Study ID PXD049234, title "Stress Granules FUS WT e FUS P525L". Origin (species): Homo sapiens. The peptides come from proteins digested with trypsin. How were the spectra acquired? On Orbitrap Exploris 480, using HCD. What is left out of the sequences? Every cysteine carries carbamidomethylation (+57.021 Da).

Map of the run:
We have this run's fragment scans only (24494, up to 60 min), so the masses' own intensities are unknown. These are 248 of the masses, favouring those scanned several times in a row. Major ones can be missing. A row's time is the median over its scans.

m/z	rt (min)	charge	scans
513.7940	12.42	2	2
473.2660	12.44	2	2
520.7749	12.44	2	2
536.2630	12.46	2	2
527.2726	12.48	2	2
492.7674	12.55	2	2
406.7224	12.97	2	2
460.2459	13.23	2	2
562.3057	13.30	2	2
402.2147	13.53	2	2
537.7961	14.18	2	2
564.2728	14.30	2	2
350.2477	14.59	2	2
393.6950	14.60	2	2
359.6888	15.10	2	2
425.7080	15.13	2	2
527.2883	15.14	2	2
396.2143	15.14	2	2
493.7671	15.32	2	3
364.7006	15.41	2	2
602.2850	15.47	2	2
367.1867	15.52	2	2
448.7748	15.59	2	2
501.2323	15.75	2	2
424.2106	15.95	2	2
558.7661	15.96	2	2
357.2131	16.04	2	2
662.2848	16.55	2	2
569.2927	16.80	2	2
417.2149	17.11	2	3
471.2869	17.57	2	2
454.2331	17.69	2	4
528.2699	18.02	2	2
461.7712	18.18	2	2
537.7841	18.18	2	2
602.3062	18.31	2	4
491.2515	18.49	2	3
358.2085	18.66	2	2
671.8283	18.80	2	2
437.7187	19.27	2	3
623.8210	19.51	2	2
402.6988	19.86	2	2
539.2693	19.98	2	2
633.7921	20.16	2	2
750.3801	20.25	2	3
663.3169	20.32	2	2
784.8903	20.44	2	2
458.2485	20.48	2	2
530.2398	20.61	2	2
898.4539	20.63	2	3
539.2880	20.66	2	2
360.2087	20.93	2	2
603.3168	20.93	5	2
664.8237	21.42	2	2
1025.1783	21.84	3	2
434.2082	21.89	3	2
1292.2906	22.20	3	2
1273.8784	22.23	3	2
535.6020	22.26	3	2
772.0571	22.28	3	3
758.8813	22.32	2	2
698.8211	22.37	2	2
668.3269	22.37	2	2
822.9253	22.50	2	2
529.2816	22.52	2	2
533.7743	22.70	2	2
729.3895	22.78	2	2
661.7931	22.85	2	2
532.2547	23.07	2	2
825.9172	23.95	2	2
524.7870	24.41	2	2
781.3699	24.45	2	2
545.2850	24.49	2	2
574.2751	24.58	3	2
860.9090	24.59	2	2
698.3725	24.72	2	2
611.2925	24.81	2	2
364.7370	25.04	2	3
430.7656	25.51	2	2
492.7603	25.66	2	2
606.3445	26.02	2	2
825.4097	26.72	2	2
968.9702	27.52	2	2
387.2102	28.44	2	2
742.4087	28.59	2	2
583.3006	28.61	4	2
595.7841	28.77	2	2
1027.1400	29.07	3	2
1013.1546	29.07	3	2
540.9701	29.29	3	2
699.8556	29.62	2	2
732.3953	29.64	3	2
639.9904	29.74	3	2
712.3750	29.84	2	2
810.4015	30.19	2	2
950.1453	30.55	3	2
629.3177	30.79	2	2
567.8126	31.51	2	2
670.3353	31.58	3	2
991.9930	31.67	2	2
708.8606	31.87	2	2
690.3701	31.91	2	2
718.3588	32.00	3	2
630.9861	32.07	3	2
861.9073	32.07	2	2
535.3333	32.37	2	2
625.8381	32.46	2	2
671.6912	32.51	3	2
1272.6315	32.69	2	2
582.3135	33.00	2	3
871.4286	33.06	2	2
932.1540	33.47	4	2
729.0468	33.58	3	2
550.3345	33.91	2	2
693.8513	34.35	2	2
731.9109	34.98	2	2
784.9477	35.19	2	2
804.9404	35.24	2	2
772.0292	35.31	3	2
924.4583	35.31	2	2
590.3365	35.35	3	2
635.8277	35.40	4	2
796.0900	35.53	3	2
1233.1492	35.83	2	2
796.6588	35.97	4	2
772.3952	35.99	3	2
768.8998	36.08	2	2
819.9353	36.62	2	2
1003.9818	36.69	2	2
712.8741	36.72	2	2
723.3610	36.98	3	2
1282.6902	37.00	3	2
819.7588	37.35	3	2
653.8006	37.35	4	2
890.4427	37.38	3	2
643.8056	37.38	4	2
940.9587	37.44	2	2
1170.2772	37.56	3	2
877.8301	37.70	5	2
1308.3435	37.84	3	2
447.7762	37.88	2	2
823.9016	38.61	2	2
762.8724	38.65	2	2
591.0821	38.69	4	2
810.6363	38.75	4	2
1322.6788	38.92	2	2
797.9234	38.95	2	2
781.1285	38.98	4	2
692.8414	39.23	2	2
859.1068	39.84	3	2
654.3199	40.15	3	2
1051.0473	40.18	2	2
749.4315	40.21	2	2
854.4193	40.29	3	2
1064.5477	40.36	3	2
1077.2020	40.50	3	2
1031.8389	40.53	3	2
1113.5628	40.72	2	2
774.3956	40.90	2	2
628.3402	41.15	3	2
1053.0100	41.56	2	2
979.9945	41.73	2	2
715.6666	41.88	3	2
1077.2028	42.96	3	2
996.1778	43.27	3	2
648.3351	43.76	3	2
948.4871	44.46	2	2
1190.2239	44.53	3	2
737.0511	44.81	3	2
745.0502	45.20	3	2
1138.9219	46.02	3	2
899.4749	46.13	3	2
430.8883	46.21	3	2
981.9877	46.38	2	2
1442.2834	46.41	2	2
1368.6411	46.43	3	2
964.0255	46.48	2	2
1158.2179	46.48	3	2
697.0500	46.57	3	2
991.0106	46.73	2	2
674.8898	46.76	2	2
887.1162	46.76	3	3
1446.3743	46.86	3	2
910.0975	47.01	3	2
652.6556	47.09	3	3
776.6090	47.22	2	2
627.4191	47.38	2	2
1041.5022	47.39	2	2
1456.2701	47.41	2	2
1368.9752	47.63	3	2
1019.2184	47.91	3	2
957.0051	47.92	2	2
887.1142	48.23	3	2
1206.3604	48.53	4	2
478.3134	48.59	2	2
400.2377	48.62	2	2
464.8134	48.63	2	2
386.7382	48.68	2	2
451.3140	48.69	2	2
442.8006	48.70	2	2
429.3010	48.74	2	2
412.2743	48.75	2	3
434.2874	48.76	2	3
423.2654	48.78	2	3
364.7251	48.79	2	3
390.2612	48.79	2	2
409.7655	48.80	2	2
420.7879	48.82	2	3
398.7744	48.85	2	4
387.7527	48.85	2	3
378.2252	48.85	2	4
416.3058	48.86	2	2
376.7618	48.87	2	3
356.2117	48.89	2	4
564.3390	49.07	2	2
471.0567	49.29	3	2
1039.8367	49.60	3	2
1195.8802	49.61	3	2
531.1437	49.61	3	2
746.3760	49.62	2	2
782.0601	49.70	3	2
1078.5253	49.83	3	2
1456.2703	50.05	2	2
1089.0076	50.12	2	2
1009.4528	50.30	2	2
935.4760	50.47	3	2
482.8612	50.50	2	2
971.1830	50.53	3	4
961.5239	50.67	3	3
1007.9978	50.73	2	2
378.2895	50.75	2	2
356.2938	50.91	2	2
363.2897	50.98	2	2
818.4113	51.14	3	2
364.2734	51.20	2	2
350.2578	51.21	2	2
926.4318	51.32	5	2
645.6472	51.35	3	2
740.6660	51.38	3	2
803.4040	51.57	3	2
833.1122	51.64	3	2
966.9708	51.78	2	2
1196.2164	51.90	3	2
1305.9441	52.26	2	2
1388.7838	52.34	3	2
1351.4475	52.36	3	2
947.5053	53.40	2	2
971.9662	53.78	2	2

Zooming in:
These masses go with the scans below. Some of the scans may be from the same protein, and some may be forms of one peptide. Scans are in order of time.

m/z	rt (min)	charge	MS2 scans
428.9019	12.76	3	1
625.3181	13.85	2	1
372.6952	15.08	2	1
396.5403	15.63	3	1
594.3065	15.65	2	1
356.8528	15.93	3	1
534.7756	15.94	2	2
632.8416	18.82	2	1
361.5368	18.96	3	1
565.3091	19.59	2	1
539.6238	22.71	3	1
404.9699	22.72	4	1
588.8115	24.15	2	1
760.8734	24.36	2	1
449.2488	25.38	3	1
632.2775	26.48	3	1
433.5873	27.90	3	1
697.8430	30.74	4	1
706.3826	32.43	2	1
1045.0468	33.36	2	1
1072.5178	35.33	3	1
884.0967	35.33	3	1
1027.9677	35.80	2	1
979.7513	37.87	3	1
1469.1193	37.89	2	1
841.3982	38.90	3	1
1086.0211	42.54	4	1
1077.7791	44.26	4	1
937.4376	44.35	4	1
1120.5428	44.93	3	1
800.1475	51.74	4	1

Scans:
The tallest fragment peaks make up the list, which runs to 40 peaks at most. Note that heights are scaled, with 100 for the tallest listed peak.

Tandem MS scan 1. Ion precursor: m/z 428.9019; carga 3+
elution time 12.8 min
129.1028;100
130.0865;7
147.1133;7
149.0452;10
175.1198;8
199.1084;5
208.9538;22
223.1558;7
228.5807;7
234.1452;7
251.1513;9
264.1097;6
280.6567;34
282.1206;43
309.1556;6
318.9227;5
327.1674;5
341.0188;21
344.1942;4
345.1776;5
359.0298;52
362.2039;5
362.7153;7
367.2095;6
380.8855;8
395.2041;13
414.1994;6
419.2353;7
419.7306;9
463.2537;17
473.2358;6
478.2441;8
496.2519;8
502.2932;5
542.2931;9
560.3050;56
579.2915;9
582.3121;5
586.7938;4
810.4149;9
Peak assignments:
y1 +K	147.1133
y2 +S	234.1452
y3 +Q	362.2039
y4 +T	463.2537
y5 +P	560.3050
y5^2+	280.6567
y9^2+	502.2932
y10^3+ +H	380.8855
b3 +SGH	282.1206
b4 +L	395.2041
b5 +T	496.2519
y1-18	129.1028
y1-17	130.0865
y3-18	344.1942
y3-17	345.1776
y5-18	542.2931
b3-18	264.1097
b5-18	478.2441
b6-18	579.2915
a4	367.2095
internal PT	199.1084
internal HL-28	223.1558
internal HL	251.1513
internal PTQ-18	309.1556
internal PTQ	327.1674
internal PTQS	414.1994
Putative peptide: SGHLTTKPTQSK
Certainty: 0.99
Other contenders: none
Source protein: Kinesin-like protein KIF14 (KIF14, Q15058)

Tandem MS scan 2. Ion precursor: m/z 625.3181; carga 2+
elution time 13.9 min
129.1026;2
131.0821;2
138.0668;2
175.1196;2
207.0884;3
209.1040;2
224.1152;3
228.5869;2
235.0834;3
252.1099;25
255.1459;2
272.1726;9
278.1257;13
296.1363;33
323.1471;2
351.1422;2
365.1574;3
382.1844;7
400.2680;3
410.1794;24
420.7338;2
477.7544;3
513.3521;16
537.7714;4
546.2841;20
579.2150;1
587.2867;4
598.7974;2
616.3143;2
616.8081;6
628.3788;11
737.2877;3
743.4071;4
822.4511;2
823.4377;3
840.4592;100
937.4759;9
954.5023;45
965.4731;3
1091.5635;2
Peak assignments:
y1 +R	175.1196
y2 +P	272.1726
y3 +K	400.2680
y4 +I	513.3521
y5 +D	628.3788
y6 +D	743.4071
y7 +P	840.4592
y7^2+	420.7338
y8 +N	954.5023
y8^2+	477.7544
y9 +H	1091.5635
y9^2+	546.2841
b3 +SAH	296.1363
b4 +N	410.1794
b7 +PDD	737.2877
y2-17	255.1459
y7-18	822.4511
y7-17	823.4377
y8-17	937.4759
y9-17^2+	537.7714
b3-18	278.1257
a2	131.0821
a4	382.1844
precursor-18^2+	616.3143
precursor-17^2+	616.8081
internal AH	209.1040
internal HN-28	224.1152
internal HN	252.1099
internal AHN	323.1471
Putative peptide: SAHNPDDIKPR
Certainty: 0.99
Other contenders: none
Source protein: Protein CASC3 (CASC3, O15234)

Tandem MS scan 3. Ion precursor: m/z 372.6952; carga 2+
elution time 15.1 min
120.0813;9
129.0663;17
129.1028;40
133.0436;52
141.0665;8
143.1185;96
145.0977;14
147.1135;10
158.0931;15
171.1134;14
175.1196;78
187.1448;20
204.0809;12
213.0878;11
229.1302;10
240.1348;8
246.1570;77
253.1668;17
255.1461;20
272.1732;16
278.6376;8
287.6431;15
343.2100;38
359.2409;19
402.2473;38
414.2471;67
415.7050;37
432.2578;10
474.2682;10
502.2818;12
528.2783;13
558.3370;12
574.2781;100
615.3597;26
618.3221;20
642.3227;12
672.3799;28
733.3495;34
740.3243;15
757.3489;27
Peak assignments:
y1 +R	175.1196
y2 +P	272.1732
y3 +A	343.2100
y4 +A	414.2471
y5 +C	574.2781
y5^2+	287.6431
b2 +GL	171.1134
y1-17	158.0931
y2-17	255.1461
a2	143.1185
internal AAP	240.1348
immonium C(cam)	133.0436
Putative peptide: GLCAAPR
Certainty: 0.99
Other contenders: none
Source protein: CDK5 regulatory subunit-associated protein 2 (CDK5RAP2, Q96SN8)

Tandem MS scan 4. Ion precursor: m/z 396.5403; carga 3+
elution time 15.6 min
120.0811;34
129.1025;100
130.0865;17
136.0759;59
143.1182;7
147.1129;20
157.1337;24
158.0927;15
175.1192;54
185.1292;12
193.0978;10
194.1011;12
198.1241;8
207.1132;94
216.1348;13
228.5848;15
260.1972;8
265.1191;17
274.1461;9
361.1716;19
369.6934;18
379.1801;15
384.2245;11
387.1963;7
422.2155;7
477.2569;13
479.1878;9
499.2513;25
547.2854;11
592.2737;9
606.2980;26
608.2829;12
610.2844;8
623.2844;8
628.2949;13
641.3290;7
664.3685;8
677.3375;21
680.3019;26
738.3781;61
Peak assignments:
y1 +K	147.1129
y2 +L	260.1972
y5 +HDE	641.3290
y6 +P	738.3781
y6^2+	369.6934
y8^2+ +SK	477.2569
b5	547.2854
b5^2+	274.1461
y1-18	129.1025
y1-17	130.0865
a2	207.1132
internal PHDE	479.1878
internal PHDEL	592.2737
immonium F	120.0811
Putative peptide: SFSKPHDELK
Certainty: 0.99
Other contenders: none
Source protein: CDK5 regulatory subunit-associated protein 2 (CDK5RAP2, Q96SN8)

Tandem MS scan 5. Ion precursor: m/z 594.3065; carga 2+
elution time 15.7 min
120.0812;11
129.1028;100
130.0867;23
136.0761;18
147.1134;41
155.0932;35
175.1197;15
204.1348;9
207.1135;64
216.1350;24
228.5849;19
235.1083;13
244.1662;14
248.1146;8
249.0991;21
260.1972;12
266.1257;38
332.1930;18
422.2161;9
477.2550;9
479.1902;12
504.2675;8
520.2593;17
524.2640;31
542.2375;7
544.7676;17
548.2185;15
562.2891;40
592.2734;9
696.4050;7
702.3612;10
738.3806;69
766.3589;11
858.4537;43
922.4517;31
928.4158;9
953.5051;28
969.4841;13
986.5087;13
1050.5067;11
Same neutral mass as scan 4, in a different charge state and at about the same time. The peaks in common include scan 4's y1, y2, y6 and y8^2+.
Peak assignments:
y1 +K	147.1134
y2 +L	260.1972
y4 +DE	504.2675
y6 +PH	738.3806
y8 +SK	953.5051
y8^2+	477.2550
b2 +SF	235.1083
b8	928.4158
y1-18	129.1028
y1-17	130.0867
a2	207.1135
internal PHDE	479.1902
internal PHDEL	592.2734
immonium F	120.0812
Putative peptide: SFSKPHDELK
Certainty: 0.99
Other contenders: none
Source protein: CDK5 regulatory subunit-associated protein 2 (CDK5RAP2, Q96SN8)

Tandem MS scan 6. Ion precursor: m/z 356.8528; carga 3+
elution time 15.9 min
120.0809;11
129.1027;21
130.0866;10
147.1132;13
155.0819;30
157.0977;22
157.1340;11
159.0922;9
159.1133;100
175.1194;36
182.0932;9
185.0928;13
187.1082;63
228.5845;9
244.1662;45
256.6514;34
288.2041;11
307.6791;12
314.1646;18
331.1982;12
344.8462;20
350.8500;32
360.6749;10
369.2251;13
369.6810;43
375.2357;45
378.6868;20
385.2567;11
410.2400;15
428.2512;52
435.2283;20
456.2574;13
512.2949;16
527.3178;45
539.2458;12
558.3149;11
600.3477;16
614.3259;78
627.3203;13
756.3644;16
Peak assignments:
y1 +R	175.1194
y2 +I	288.2041
y3 +S	375.2357
y4 +H	512.2949
y4^2+	256.6514
y5 +D	627.3203
y5^2+	314.1646
y6 +E	756.3644
y6^2+	378.6868
y7^2+ +L	435.2283
y6-18^2+	369.6810
b2-18	182.0932
b5-18	539.2458
precursor-18^3+	350.8500
Putative peptide: QALEDHSIR
Certainty: 0.99
Other contenders: none
Source protein: Kinesin-like protein KIF14 (KIF14, Q15058)

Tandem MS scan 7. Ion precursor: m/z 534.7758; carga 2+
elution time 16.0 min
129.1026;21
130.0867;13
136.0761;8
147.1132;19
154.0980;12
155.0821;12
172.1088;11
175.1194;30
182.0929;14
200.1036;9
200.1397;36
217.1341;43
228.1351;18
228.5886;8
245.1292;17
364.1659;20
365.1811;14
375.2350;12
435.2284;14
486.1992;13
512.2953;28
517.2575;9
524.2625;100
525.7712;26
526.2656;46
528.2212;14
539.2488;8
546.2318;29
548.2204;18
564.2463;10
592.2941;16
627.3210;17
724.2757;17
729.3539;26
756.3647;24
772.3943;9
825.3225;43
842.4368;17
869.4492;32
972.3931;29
Same neutral mass as scan 6, in a different charge state and at about the same time. Shared peaks include scan 6's y1, y3, y4, y5, y6 and y7^2+.
Peak assignments:
y1 +R	175.1194
y3 +SI	375.2350
y4 +H	512.2953
y5 +D	627.3210
y6 +E	756.3647
y7 +L	869.4492
y7^2+	435.2284
b2 +QA	200.1036
b2-18	182.0929
b5-18	539.2488
a2	172.1088
precursor-18^2+	525.7712
precursor-17^2+	526.2656
Putative peptide: QALEDHSIR
Certainty: 0.99
Other contenders: none
Source protein: Kinesin-like protein KIF14 (KIF14, Q15058)

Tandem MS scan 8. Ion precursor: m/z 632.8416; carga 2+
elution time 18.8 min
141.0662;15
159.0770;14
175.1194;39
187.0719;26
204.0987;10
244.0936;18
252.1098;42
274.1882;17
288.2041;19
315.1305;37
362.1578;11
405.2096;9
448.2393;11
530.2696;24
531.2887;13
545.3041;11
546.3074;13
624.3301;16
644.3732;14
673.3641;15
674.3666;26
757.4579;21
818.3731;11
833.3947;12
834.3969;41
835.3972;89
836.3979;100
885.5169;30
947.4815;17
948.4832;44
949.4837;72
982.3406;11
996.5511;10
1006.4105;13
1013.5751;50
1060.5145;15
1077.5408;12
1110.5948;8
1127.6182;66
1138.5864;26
Peak assignments:
y1 +R	175.1194
y2 +V	274.1882
y4 +QE	531.2887
y5 +I	644.3732
y6 +L	757.4579
y7 +Q	885.5169
y8 +Q	1013.5751
y9 +N	1127.6182
b2 +HN	252.1098
y8-17	996.5511
y9-17	1110.5948
b3-18	362.1578
precursor-17^2+	624.3301
Putative peptide: HNQQLIQEVR
Certainty: 0.99
Other contenders: none
Source protein: CDK5 regulatory subunit-associated protein 2 (CDK5RAP2, Q96SN8)

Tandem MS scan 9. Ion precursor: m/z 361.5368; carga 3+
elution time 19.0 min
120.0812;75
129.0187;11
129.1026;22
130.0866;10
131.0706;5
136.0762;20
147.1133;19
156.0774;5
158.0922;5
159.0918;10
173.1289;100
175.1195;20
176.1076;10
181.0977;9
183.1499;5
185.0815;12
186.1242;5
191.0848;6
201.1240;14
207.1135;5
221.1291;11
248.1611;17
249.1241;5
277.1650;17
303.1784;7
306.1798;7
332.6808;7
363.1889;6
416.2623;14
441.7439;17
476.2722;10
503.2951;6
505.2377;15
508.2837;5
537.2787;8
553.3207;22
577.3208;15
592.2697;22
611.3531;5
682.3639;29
Peak assignments:
y1 +R	175.1195
y2 +Q	303.1784
y3 +L	416.2623
y4 +H	553.3207
y4^2+	277.1650
y5 +E	682.3639
y7^2+ +SL	441.7439
b2 +TV	201.1240
y1-17	158.0922
y5-18^2+	332.6808
a2	173.1289
Putative peptide: TVSLEHLQR
Certainty: 0.99
Other contenders: none
Source protein: CDK5 regulatory subunit-associated protein 2 (CDK5RAP2, Q96SN8)

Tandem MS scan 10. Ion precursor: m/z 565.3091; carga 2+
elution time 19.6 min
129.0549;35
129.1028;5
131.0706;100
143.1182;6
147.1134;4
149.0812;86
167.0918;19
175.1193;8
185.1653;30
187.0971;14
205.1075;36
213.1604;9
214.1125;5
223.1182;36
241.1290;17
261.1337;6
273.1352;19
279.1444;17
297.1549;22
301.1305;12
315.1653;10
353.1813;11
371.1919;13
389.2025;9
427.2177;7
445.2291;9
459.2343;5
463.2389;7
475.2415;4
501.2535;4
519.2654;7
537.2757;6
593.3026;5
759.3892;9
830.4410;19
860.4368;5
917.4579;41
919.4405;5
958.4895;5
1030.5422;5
Peak assignments:
y1 +R	175.1193
y3 +YH	475.2415
y6 +GNL	759.3892
y7 +T	860.4368
y8 +G	917.4579
y8^2+	459.2343
y9 +L	1030.5422
b2 +VL	213.1604
a2	185.1653
Putative peptide: VLGTGNLYHR
Certainty: 0.99
Other contenders: none
Source protein: Kinesin-like protein KIF14 (KIF14, Q15058)

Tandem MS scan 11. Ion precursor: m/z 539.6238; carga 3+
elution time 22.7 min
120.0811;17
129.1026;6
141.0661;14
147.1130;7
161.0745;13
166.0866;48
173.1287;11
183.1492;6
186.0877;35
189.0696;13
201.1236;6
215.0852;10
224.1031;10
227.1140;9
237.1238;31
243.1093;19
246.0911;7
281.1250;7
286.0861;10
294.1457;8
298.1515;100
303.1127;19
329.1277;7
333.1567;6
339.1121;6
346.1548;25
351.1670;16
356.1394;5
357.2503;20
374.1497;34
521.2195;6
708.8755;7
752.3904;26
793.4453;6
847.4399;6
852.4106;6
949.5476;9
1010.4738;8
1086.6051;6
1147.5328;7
Peak assignments:
y1 +K	147.1130
y3 +PI	357.2503
y8	949.5476
y9 +H	1086.6051
y12^2+ +GCL	708.8755
y13^2+ +S	752.3904
b2 +IS	201.1236
y1-18	129.1026
a2	173.1287
Putative peptide: ISGCLHDIQVHPIK
Certainty: 0.90
Other contenders: none
Source protein: Kinesin-like protein KIF14 (KIF14, Q15058)

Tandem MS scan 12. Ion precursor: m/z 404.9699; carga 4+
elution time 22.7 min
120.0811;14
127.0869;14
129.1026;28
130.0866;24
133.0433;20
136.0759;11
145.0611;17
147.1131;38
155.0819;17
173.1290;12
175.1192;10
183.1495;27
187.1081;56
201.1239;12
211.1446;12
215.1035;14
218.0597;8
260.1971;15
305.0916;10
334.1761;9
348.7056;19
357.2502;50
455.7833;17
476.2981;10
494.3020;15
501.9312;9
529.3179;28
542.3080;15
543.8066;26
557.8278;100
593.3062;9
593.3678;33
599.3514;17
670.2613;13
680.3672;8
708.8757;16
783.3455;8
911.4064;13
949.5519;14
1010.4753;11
The same neutral mass as scan 11, in a different charge state and at about the same time. Shared peaks include scan 11's b2, y1, y3, y8 and y12^2+.
Peak assignments:
y1 +K	147.1131
y2 +I	260.1971
y3 +P	357.2502
y8	949.5519
y9^2+ +H	543.8066
y11^2+ +CL	680.3672
y12^2+ +G	708.8757
y13^3+ +S	501.9312
b2 +IS	201.1239
b7	783.3455
y1-18	129.1026
y1-17	130.0866
y4-18	476.2981
a2	173.1290
internal SGC	305.0916
immonium C(cam)	133.0433
Putative peptide: ISGCLHDIQVHPIK
Certainty: 0.99
Other contenders: none
Source protein: Kinesin-like protein KIF14 (KIF14, Q15058)

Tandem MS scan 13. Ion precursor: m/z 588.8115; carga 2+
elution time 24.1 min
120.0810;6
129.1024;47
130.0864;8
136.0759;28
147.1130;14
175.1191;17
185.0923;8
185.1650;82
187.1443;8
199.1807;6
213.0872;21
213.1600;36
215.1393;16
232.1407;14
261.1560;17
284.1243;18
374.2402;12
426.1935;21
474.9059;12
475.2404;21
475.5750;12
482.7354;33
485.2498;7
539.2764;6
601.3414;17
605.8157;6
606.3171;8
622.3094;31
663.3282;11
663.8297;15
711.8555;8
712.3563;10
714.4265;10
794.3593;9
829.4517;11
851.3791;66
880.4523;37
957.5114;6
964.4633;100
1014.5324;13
Peak assignments:
y1 +R	175.1191
y3 +YF	485.2498
y4 +H	622.3094
y6 +GD	794.3593
y7 +G	851.3791
y7^2+	426.1935
y8 +L	964.4633
y8^2+	482.7354
y9^2+ +I	539.2764
b2 +VI	213.1600
a2	185.1650
immonium F	120.0810
immonium Y	136.0759
Putative peptide: VILGGDHYFR
Certainty: 0.99
Other contenders: none
Source protein: Kinesin-like protein KIF14 (KIF14, Q15058)

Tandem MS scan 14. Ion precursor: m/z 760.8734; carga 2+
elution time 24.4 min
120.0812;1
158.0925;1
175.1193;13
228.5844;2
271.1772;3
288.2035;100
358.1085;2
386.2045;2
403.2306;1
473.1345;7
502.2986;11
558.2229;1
Peak assignments:
immonium F	120.0812
Putative peptide: FQVEHFSQEELK
Certainty: 0.60
Other contenders: none
Source protein: CDK5 regulatory subunit-associated protein 2 (CDK5RAP2, Q96SN8), if the peptide is right

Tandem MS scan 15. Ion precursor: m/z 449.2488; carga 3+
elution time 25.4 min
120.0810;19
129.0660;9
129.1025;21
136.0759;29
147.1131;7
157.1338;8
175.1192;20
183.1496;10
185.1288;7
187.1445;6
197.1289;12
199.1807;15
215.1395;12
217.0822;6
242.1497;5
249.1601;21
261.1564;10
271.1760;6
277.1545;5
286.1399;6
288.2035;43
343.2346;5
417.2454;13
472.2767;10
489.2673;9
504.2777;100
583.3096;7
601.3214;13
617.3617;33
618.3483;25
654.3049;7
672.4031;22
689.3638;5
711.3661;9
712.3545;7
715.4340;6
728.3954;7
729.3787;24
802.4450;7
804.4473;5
Peak assignments:
y1 +R	175.1192
y2 +I	288.2035
y3 +E	417.2454
y4 +S	504.2777
y5 +I	617.3617
b3 +KTL	343.2346
b4 +E	472.2767
b5 +E	601.3214
b6 +Q	729.3787
y2-17	271.1760
y6-17	728.3954
b5-18	583.3096
b6-18	711.3661
b6-17	712.3545
internal TL-28	187.1445
internal TL-18	197.1289
internal TL	215.1395
internal SE	217.0822
internal QI	242.1497
Putative peptide: KTLEEQISEIR
Certainty: 0.99
Other contenders: none
Source protein: CDK5 regulatory subunit-associated protein 2 (CDK5RAP2, Q96SN8)

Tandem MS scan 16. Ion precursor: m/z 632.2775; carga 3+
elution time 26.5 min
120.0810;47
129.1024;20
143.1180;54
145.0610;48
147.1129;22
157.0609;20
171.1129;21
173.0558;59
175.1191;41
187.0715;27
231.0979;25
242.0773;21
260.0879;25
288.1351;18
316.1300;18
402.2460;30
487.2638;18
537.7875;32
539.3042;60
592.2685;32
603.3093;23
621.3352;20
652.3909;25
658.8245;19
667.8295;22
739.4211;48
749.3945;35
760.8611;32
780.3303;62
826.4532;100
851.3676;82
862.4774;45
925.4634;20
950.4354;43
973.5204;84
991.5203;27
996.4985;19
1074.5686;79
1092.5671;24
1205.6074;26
Peak assignments:
y1 +R	175.1191
y3 +QV	402.2460
y4 +H	539.3042
y5 +L	652.3909
y6 +S	739.4211
y7 +S	826.4532
y8 +F	973.5204
y8^2+	487.2638
y9 +T	1074.5686
y9^2+	537.7875
y10 +M	1205.6074
y10^2+	603.3093
y11^2+ +E	667.8295
y13^2+ +GE	760.8611
b2 +N[Deamidated]G	173.0558
b3 +S	260.0879
y11-18^2+	658.8245
b3-18	242.0773
a2	145.0610
internal GE	187.0715
immonium F	120.0810
Putative peptide: N[Deamidated]GSDGEEMTFSSLHQVR
Certainty: 0.98
Other contenders: none
Source protein: CDK5 regulatory subunit-associated protein 2 (CDK5RAP2, Q96SN8)

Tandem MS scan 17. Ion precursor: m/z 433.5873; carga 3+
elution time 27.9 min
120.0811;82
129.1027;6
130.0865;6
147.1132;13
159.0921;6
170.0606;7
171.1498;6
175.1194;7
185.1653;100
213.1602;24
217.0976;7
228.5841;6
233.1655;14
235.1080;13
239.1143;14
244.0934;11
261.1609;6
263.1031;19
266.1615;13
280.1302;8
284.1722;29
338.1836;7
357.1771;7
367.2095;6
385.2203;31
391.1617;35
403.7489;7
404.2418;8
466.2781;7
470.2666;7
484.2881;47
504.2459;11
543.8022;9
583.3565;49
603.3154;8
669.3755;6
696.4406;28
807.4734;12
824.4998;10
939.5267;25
Peak assignments:
y1 +K	147.1132
y2 +H	284.1722
y3 +T	385.2203
y4 +V	484.2881
y5 +V	583.3565
y6 +L	696.4406
y7 +Q	824.4998
y8 +D	939.5267
y8^2+	470.2666
y9^2+ +F	543.8022
b2 +VI	213.1602
b5 +FDQ	603.3154
y1-18	129.1027
y1-17	130.0865
y2-18	266.1615
y3-18	367.2095
y4-18	466.2781
y7-17	807.4734
y7-18^2+	403.7489
y7-17^2+	404.2418
a2	185.1653
internal IF-28	233.1655
internal FD-28	235.1080
internal TH	239.1143
internal DQ	244.0934
internal IF	261.1609
internal FD	263.1031
internal VTH	338.1836
internal DQL	357.1771
internal FDQ	391.1617
internal IFDQ	504.2459
immonium F	120.0811
Putative peptide: VIFDQLVVTHK
Certainty: 0.99
Other contenders: none
Source protein: CDK5 regulatory subunit-associated protein 2 (CDK5RAP2, Q96SN8)

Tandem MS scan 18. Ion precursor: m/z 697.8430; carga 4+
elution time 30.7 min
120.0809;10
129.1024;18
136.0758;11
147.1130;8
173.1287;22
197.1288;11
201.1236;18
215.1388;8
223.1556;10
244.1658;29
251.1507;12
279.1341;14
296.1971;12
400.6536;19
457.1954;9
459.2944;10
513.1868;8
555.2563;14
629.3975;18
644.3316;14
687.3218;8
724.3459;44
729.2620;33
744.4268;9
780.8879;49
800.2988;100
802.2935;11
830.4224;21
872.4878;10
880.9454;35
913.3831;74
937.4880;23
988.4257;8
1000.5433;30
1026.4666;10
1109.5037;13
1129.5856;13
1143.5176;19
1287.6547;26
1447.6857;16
Peak assignments:
y1 +K	147.1130
y2 +P	244.1658
y4 +SK	459.2944
y6 +GL	629.3975
y7 +D	744.4268
y8 +Q	872.4878
y10 +GA	1000.5433
y11 +E	1129.5856
y13 +GT	1287.6547
y13^2+	644.3316
y14 +C	1447.6857
y14^2+	724.3459
y15^2+ +L	780.8879
y16^2+ +V	830.4224
y17^2+ +T	880.9454
y18^2+ +I	937.4880
b4	513.1868
b6 +SE	729.2620
b7 +A	800.2988
b7^2+	400.6536
b8 +I	913.3831
b8^2+	457.1954
b9 +I	1026.4666
y1-18	129.1024
b10-18	1109.5037
b10-18^2+	555.2563
internal TV-28	173.1287
internal IT-18	197.1288
internal TV	201.1236
internal IT	215.1388
Putative peptide: HSQCSEAIITVLCGTEGAQDGLSKPK at M+2
Certainty: 0.99
Other contenders: none
Source protein: CDK5 regulatory subunit-associated protein 2 (CDK5RAP2, Q96SN8)

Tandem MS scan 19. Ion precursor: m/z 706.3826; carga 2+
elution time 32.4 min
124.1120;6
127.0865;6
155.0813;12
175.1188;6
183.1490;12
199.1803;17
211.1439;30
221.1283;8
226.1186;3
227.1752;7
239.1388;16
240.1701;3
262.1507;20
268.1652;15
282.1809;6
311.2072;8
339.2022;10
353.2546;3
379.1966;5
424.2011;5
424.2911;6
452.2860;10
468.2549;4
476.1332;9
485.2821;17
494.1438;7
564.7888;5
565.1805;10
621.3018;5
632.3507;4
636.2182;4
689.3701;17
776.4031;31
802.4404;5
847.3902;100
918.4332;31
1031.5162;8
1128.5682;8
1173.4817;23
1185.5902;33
Peak assignments:
y1 +R	175.1188
y2 +S	262.1507
y5 +MID	621.3018
y7 +PE	847.3902
y7^2+	424.2011
y8 +A	918.4332
y9 +L	1031.5162
y10 +P	1128.5682
y10^2+	564.7888
y11 +G	1185.5902
b2 +IL	227.1752
a2	199.1803
internal GP-28	127.0865
internal GP	155.0813
internal PL-28	183.1490
internal PL	211.1439
internal LGP	268.1652
internal PLA	282.1809
internal GPLA	339.2022
Putative peptide: ILGPLAPEMIDSR
Certainty: 0.99
Other contenders: none
Source protein: CDK5 regulatory subunit-associated protein 2 (CDK5RAP2, Q96SN8)

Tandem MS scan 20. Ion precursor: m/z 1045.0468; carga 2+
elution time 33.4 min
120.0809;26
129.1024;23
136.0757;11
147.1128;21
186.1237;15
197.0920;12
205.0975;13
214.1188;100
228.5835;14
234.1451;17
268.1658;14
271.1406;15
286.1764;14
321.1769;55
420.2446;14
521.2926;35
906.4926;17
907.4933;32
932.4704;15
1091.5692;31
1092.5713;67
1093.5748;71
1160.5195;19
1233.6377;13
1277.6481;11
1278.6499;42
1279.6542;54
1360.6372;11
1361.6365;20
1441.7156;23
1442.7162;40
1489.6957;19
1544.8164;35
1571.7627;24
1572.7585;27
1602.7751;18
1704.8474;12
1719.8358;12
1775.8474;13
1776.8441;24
Peak assignments:
y1 +K	147.1128
y9	932.4704
y12 +STL	1233.6377
y15 +PLT	1544.8164
y16 +C	1704.8474
b3 +LAT	286.1764
y1-18	129.1024
b3-18	268.1658
Putative peptide: LATVCPLTSTLGLQTAEDAK
Certainty: 0.90
Other contenders: none
Source protein: Centrosomal protein of 97 kDa (CEP97, Q8IW35)

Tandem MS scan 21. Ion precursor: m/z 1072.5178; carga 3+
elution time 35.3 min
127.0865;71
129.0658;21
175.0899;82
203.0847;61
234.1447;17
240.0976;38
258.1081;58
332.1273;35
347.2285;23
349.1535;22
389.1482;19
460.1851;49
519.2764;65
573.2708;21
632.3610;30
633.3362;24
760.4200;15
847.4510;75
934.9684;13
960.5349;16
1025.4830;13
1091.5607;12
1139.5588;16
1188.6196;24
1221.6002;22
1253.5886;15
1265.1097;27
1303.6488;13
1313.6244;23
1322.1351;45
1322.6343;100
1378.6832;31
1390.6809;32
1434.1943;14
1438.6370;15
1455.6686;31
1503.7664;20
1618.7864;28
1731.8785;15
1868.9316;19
Peak assignments:
y2 +SK	234.1447
y3 +L	347.2285
y5 +GD	519.2764
y6 +I	632.3610
y7 +Q	760.4200
y8 +S	847.4510
y9 +I	960.5349
y11 +NN	1188.6196
y12 +D	1303.6488
y13 +S	1390.6809
y14 +L	1503.7664
y15 +D	1618.7864
y16 +L	1731.8785
y17 +H	1868.9316
y17^2+	934.9684
y22^2+	1221.6002
y23^2+ +S	1265.1097
y24^2+ +N	1322.1351
y25^2+ +I	1378.6832
b2 +AM	203.0847
b3 +E	332.1273
b4 +Q	460.1851
b5 +I	573.2708
y24-17^2+	1313.6244
y26-17^2+	1434.1943
a2	175.0899
internal EQ-18	240.0976
internal EQ	258.1081
internal MEQ	389.1482
y24^2+ isotope	1322.6343
Putative peptide: AMEQINSCTALQHLDLSDNNISQIGDLSK
Certainty: 0.99
Other contenders: none
Source protein: Centrosomal protein of 97 kDa (CEP97, Q8IW35)

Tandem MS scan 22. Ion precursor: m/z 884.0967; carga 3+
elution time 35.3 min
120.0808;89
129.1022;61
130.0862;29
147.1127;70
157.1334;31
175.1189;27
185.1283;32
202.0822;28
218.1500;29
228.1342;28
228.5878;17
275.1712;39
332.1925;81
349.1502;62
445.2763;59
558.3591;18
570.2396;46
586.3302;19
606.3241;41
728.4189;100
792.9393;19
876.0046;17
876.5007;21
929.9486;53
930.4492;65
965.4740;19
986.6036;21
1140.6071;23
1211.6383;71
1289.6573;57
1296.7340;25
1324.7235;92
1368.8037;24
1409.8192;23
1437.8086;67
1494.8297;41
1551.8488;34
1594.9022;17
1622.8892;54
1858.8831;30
Peak assignments:
y1 +K	147.1127
y8	965.4740
y11 +PQV	1289.6573
y16	1858.8831
y16^2+	929.9486
b2 +NS	202.0822
b3 +F	349.1502
y1-18	129.1022
y1-17	130.0862
internal PLDED	570.2396
immonium F	120.0808
y16^2+ isotope	930.4492
Putative peptide: NSFVASSVPLDEDPQVIEMMADKK
Certainty: 0.90
Other contenders: none
Source protein: Kinesin-like protein KIF14 (KIF14, Q15058)
Likely also present: ALESPERPFLAILGGAK (2+, m/z 885.00): b2 185.1283, y2 218.1500, y3 275.1712, y4 332.1925, y5 445.2763, y6 558.3591, y10 986.6036, b10 1140.6071, b11 1211.6383, b12 1324.7235, y13 1368.8037, b13 1437.8086, b14 1494.8297, b15 1551.8488, b16 1622.8892

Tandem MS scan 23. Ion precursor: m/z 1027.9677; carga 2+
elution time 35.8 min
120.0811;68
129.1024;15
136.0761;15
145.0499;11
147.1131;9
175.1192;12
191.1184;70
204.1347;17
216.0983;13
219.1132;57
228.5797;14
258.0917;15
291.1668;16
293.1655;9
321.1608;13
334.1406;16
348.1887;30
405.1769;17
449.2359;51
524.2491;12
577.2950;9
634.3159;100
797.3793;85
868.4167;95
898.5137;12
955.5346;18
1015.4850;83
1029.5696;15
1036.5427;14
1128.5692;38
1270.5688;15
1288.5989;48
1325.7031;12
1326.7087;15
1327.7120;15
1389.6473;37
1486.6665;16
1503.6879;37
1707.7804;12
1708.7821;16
Peak assignments:
y1 +K	147.1131
y2 +G	204.1347
y3 +S	291.1668
y4 +G	348.1887
y5 +T	449.2359
y6 +Q	577.2950
y7 +G	634.3159
y8 +Y	797.3793
y9 +A	868.4167
y10 +F	1015.4850
y11 +L	1128.5692
y12 +C	1288.5989
y13 +T	1389.6473
y14 +N	1503.6879
b2 +AF	219.1132
b4 +EG	405.1769
y1-18	129.1024
y14-17	1486.6665
a2	191.1184
internal NT	216.0983
internal FEG	334.1406
immonium F	120.0811
immonium Y	136.0761
Putative peptide: AFEGFNTCLFAYGQTGSGK
Certainty: 0.99
Other contenders: none
Source protein: Kinesin-like protein KIF14 (KIF14, Q15058)

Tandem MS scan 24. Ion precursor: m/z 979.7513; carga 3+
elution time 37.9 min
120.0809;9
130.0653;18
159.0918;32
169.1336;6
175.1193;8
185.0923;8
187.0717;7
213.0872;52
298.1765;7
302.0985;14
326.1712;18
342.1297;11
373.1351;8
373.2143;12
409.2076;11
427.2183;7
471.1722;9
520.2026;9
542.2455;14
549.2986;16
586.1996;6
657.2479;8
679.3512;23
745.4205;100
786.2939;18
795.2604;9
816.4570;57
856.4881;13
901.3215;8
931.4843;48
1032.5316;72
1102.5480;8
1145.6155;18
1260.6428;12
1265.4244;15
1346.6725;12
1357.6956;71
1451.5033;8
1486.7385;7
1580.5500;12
Peak assignments:
y1 +R	175.1193
y5	549.2986
y7 +PV	745.4205
y7^2+	373.2143
y8 +A	816.4570
y9 +D	931.4843
y10 +T	1032.5316
y11 +I	1145.6155
y12 +D	1260.6428
y13 +P	1357.6956
y13^2+	679.3512
y14 +E	1486.7385
b2 +GE	187.0717
b3 +D	302.0985
b4 +A	373.1351
b5 +F	520.2026
b7 +CD	795.2604
b11	1265.4244
b12 +W	1451.5033
b13 +E	1580.5500
internal DP-28	185.0923
internal DP	213.0872
internal PDI	326.1712
internal DPE	342.1297
internal PDIT	427.2183
internal PEDE	471.1722
internal PDITD	542.2455
internal PEDEW	657.2479
internal PEDEWE	786.2939
immonium F	120.0809
immonium W	159.0918
Putative peptide: GEDAFCDPEDEWEPDITDAPVSSLSR
Certainty: 0.99
Other contenders: none
Source protein: Kinesin-like protein KIF14 (KIF14, Q15058)

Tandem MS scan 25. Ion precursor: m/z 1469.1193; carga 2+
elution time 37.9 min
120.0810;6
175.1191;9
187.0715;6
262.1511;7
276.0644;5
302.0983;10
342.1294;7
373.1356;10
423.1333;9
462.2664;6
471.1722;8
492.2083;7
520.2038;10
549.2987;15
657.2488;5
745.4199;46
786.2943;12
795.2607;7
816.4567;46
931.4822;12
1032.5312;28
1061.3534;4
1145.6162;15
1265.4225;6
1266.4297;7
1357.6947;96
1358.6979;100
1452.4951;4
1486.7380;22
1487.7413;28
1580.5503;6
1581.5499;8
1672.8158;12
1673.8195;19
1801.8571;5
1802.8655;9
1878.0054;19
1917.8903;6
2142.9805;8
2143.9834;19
The same neutral mass as scan 24, in a different charge state and at about the same time. Recurring here: scan 24's y5, y7, y8, y9, y10, y11, y13 and y14.
Peak assignments:
y1 +R	175.1191
y2 +S	262.1511
y4 +SL	462.2664
y5 +S	549.2987
y7 +PV	745.4199
y8 +A	816.4567
y9 +D	931.4822
y10 +T	1032.5312
y11 +I	1145.6162
y13 +PD	1357.6947
y14 +E	1486.7380
y15 +W	1672.8158
y16 +E	1801.8571
y19 +PED	2142.9805
b2 +GE	187.0715
b3 +D	302.0983
b4 +A	373.1356
b5 +F	520.2038
b7 +CD	795.2607
b11	1265.4225
b13 +WE	1580.5503
a5	492.2083
internal CD	276.0644
internal DPE	342.1294
internal FCD	423.1333
internal PEDE	471.1722
internal PEDEW	657.2488
internal PEDEWE	786.2943
immonium F	120.0810
b11 isotope	1266.4297
y13 isotope	1358.6979
y14 isotope	1487.7413
b13 isotope	1581.5499
y15 isotope	1673.8195
y16 isotope	1802.8655
y19 isotope	2143.9834
Putative peptide: GEDAFCDPEDEWEPDITDAPVSSLSR
Certainty: 0.99
Other contenders: none
Source protein: Kinesin-like protein KIF14 (KIF14, Q15058)

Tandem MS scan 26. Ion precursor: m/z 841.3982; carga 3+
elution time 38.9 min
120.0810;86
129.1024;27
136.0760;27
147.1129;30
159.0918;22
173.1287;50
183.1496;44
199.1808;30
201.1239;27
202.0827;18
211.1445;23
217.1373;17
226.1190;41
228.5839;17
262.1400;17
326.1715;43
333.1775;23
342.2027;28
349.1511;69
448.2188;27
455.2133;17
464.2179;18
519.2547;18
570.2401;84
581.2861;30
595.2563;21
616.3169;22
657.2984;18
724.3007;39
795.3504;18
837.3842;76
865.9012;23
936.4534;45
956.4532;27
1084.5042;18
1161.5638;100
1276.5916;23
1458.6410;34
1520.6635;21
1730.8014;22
Against scan 22, this peptide measures about 128.10 Da lighter. Recurring here: that scan's b2, b3 and y1. Moved by the same mass, divided by the ion's charge: that scan's y8 to 837.3842 (y7 here), y11 to 1161.5638 (y10 here), y16 to 1730.8014 (y15 here), y16^2+ to 865.9012 (y15^2+ here).
Peak assignments:
y1 +K	147.1129
y2 +D	262.1400
y3 +A	333.1775
y4 +M	464.2179
y5 +M	595.2563
y6 +E	724.3007
y7 +I	837.3842
y8 +V	936.4534
y10 +PQ	1161.5638
y10^2+	581.2861
y11 +D	1276.5916
y13 +DE	1520.6635
y15 +PL	1730.8014
y15^2+	865.9012
b2 +NS	202.0827
b3 +F	349.1511
b4 +V	448.2188
b5 +A	519.2547
y1-18	129.1024
internal PL-28	183.1496
internal PL	211.1445
internal PQ	226.1190
internal PLD	326.1715
internal VIE	342.2027
internal PLDE	455.2133
internal PLDED	570.2401
immonium F	120.0810
Putative peptide: NSFVASSVPLDEDPQVIEMMADK
Certainty: 0.99
Other contenders: none
Source protein: Kinesin-like protein KIF14 (KIF14, Q15058)

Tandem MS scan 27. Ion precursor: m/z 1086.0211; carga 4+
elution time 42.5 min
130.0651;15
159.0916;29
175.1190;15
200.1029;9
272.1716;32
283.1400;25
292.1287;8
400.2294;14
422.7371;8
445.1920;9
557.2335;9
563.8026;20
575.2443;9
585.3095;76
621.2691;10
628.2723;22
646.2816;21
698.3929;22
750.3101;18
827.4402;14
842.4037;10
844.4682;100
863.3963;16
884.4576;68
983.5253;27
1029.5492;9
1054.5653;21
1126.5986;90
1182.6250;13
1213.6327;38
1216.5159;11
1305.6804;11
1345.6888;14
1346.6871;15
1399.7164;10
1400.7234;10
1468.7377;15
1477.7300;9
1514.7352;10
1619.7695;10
Peak assignments:
y1 +R	175.1190
y2 +P	272.1716
y3 +Q	400.2294
y7	844.4682
y7^2+	422.7371
y9 +GQ	1029.5492
y10 +P	1126.5986
y10^2+	563.8026
y11 +S	1213.6327
y12 +W	1399.7164
b5	575.2443
b6 +A	646.2816
b8 +PV	842.4037
y7-17	827.4402
b5-18	557.2335
b6-18	628.2723
internal AQ	200.1029
internal PGQ	283.1400
immonium W	159.0916
y12 isotope	1400.7234
Putative peptide: TGTWEAPVDSSTSGLEQDVAQLNIAEQNWSPGQPSFLQPR
Certainty: 0.90
Other contenders: none
Source protein: Protein CASC3 (CASC3, O15234)
Likely also present: AFMEAAEITDEDNSIAAMYQAVGELPQANR (3+, m/z 1085.83): y5 585.3095, b6 621.2691, y6 698.3929, b7 750.3101, b8 863.3963, y8 884.4576, y9 983.5253, y10 1054.5653, y11 1182.6250, y12 1345.6888

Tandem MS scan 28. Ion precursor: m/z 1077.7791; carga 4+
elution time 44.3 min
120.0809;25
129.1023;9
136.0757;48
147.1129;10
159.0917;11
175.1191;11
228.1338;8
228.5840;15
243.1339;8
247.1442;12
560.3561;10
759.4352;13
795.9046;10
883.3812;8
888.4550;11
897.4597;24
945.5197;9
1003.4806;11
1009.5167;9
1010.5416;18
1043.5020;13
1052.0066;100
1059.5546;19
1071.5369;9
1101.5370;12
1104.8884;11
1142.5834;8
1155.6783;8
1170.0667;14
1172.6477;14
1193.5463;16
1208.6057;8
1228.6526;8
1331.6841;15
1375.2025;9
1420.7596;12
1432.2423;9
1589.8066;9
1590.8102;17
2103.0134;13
Peak assignments:
y1 +R	175.1191
y7	897.4597
y8 +L	1010.5416
y17^2+	1003.4806
y18 +P	2103.0134
y18^2+	1052.0066
y19^2+ +V	1101.5370
y20^2+ +H	1170.0667
y23^2+ +PLI	1331.6841
y24^2+ +S	1375.2025
y29^3+	1104.8884
y30^3+ +L	1142.5834
b8	883.3812
y18-17^2+	1043.5020
internal LN	228.1338
internal LE	243.1339
internal FV	247.1442
internal PLIHV	560.3561
immonium F	120.0809
immonium Y	136.0757
Putative peptide: FGYSDALELTADYLSPLIHVPPGCSTELNHLGYQFVQR
Certainty: 0.90
Other contenders: none
Source protein: Mitochondrial Rho GTPase 2 (RHOT2, Q8IXI1)

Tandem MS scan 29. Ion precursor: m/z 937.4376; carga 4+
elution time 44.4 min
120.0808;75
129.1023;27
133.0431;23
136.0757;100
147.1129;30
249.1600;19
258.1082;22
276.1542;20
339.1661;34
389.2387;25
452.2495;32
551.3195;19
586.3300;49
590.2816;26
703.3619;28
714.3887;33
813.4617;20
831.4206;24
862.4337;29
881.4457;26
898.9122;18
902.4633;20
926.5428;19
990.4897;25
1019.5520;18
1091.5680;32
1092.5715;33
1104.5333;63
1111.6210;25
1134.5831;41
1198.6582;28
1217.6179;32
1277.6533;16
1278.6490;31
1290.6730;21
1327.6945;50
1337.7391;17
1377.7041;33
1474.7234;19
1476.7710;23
Peak assignments:
y1 +K	147.1129
y2 +E	276.1542
y3 +L	389.2387
y7	862.4337
y8 +Q	990.4897
y10 +LN	1217.6179
y12 +EQ	1474.7234
b5	590.2816
b6 +L	703.3619
b7 +Q	831.4206
b8 +A	902.4633
b10 +SD	1104.5333
y1-18	129.1023
internal QE	258.1082
immonium F	120.0808
immonium C(cam)	133.0431
immonium Y	136.0757
Putative peptide: AFEELLQASDVDYCVAEGFQEQLNQCAELLEK
Certainty: 0.90
Other contenders: none
Source protein: CDK5 regulatory subunit-associated protein 2 (CDK5RAP2, Q96SN8)

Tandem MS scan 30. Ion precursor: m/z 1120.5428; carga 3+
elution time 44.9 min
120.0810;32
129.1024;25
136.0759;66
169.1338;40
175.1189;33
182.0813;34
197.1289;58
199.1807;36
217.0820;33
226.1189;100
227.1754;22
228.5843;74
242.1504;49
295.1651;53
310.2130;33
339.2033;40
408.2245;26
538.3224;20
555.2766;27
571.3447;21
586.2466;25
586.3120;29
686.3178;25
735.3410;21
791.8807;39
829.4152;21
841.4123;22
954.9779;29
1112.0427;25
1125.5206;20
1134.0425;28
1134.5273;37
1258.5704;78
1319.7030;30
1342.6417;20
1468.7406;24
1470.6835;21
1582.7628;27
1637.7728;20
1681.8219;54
Peak assignments:
y1 +Y	182.0813
y2 +L	295.1651
b3 +AGI	242.1504
b11	1258.5704
b13^2+ +PN	735.3410
b14 +L	1582.7628
b14^2+	791.8807
b15 +V	1681.8219
b15^2+	841.4123
b17^2+ +NL	954.9779
b20^2+ +NED	1134.0425
b20-17^2+	1125.5206
internal PQL	339.2033
internal PQLSE	555.2766
internal PQLSEM	686.3178
immonium F	120.0810
immonium Y	136.0759
Putative peptide: AGIMFQMDNHLPNLVNLNEDPQLSEMLLY
Certainty: 0.90
Other contenders: none
Source protein: Kinesin-like protein KIF14 (KIF14, Q15058)

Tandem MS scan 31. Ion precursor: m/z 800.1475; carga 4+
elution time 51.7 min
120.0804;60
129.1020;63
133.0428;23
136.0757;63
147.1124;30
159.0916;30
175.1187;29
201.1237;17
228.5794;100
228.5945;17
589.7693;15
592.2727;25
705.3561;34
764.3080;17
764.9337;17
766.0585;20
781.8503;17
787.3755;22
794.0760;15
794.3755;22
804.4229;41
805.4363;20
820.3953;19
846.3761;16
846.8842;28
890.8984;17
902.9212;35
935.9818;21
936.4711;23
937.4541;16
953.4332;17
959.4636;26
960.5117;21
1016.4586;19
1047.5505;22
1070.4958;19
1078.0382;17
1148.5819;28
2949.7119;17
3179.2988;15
Peak assignments:
y1 +K	147.1124
y5	592.2727
y6 +L	705.3561
y7 +V	804.4229
y9 +GV	960.5117
y10 +S	1047.5505
y11 +T	1148.5819
b13^2+	781.8503
b14^2+ +E	846.3761
b15^2+ +L	902.9212
b16^2+ +L	959.4636
y1-18	129.1020
b17-17^2+	1016.4586
immonium F	120.0804
immonium C(cam)	133.0428
immonium Y	136.0757
b14^2+ isotope	846.8842
Putative peptide: KHEEEGIETQYFAELLMTSGVVLCEGVK at M+1
Certainty: 0.90
Other contenders: none
Source protein: CCR4-NOT transcription complex subunit 7 (CNOT7, Q9UIV1)

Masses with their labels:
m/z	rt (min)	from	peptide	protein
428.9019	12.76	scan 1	SGHLTTKPTQSK	KIF14
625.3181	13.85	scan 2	SAHNPDDIKPR	CASC3
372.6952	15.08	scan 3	GLCAAPR	CDK5RAP2
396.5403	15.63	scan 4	SFSKPHDELK	CDK5RAP2
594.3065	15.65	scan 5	SFSKPHDELK	CDK5RAP2
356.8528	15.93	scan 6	QALEDHSIR	KIF14
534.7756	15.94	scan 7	QALEDHSIR	KIF14
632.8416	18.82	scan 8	HNQQLIQEVR	CDK5RAP2
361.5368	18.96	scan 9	TVSLEHLQR	CDK5RAP2
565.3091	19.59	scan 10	VLGTGNLYHR	KIF14
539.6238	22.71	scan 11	ISGCLHDIQVHPIK	KIF14
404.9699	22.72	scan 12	ISGCLHDIQVHPIK	KIF14
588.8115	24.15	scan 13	VILGGDHYFR	KIF14
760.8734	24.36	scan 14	FQVEHFSQEELK (uncertain)	CDK5RAP2, if the peptide is right
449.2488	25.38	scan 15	KTLEEQISEIR	CDK5RAP2
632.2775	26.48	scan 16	N[Deamidated]GSDGEEMTFSSLHQVR	CDK5RAP2
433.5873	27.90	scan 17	VIFDQLVVTHK	CDK5RAP2
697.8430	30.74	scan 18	HSQCSEAIITVLCGTEGAQDGLSKPK at M+2	CDK5RAP2
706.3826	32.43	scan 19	ILGPLAPEMIDSR	CDK5RAP2
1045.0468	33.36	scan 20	LATVCPLTSTLGLQTAEDAK	CEP97
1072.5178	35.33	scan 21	AMEQINSCTALQHLDLSDNNISQIGDLSK	CEP97
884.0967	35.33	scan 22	NSFVASSVPLDEDPQVIEMMADKK	KIF14
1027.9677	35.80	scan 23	AFEGFNTCLFAYGQTGSGK	KIF14
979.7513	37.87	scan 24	GEDAFCDPEDEWEPDITDAPVSSLSR	KIF14
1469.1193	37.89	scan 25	GEDAFCDPEDEWEPDITDAPVSSLSR	KIF14
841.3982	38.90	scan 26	NSFVASSVPLDEDPQVIEMMADK	KIF14
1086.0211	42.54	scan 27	TGTWEAPVDSSTSGLEQDVAQLNIAEQNWSPGQPSFLQPR	CASC3
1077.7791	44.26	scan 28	FGYSDALELTADYLSPLIHVPPGCSTELNHLGYQFVQR	RHOT2
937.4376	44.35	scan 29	AFEELLQASDVDYCVAEGFQEQLNQCAELLEK	CDK5RAP2
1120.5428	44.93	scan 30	AGIMFQMDNHLPNLVNLNEDPQLSEMLLY	KIF14
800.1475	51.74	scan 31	KHEEEGIETQYFAELLMTSGVVLCEGVK at M+1	CNOT7

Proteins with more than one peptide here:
- Scans 1, 6, 7, 10, 11, 12, 13, 22, 23, 24, 25, 26 and 30: 10 peptides of Kinesin-like protein KIF14 (KIF14, Q15058). These scans cover residues 172-195, 232-243, 248-257, 435-453, 790-818, 888-897, 1038-1046, 1162-1187 and 1199-1212 of its 1648 residues.
- Scans 2 and 27: 2 peptides of Protein CASC3 (CASC3, O15234). These scans cover residues 246-256 and 448-487 of its 703 residues.
- Scans 3, 4, 5, 8, 9, 15, 16, 17, 18, 19 and 29: 10 peptides of CDK5 regulatory subunit-associated protein 2 (CDK5RAP2, Q96SN8). These scans cover residues 261-267, 606-616, 841-850, 1136-1178, 1185-1197, 1280-1311, 1488-1496, 1518-1527 and 1855-1865 of its 1893 residues. Scan 14 may belong here too.
- Scans 20 and 21: 2 peptides of Centrosomal protein of 97 kDa (CEP97, Q8IW35). These scans cover residues 116-144 and 270-289 of its 865 residues.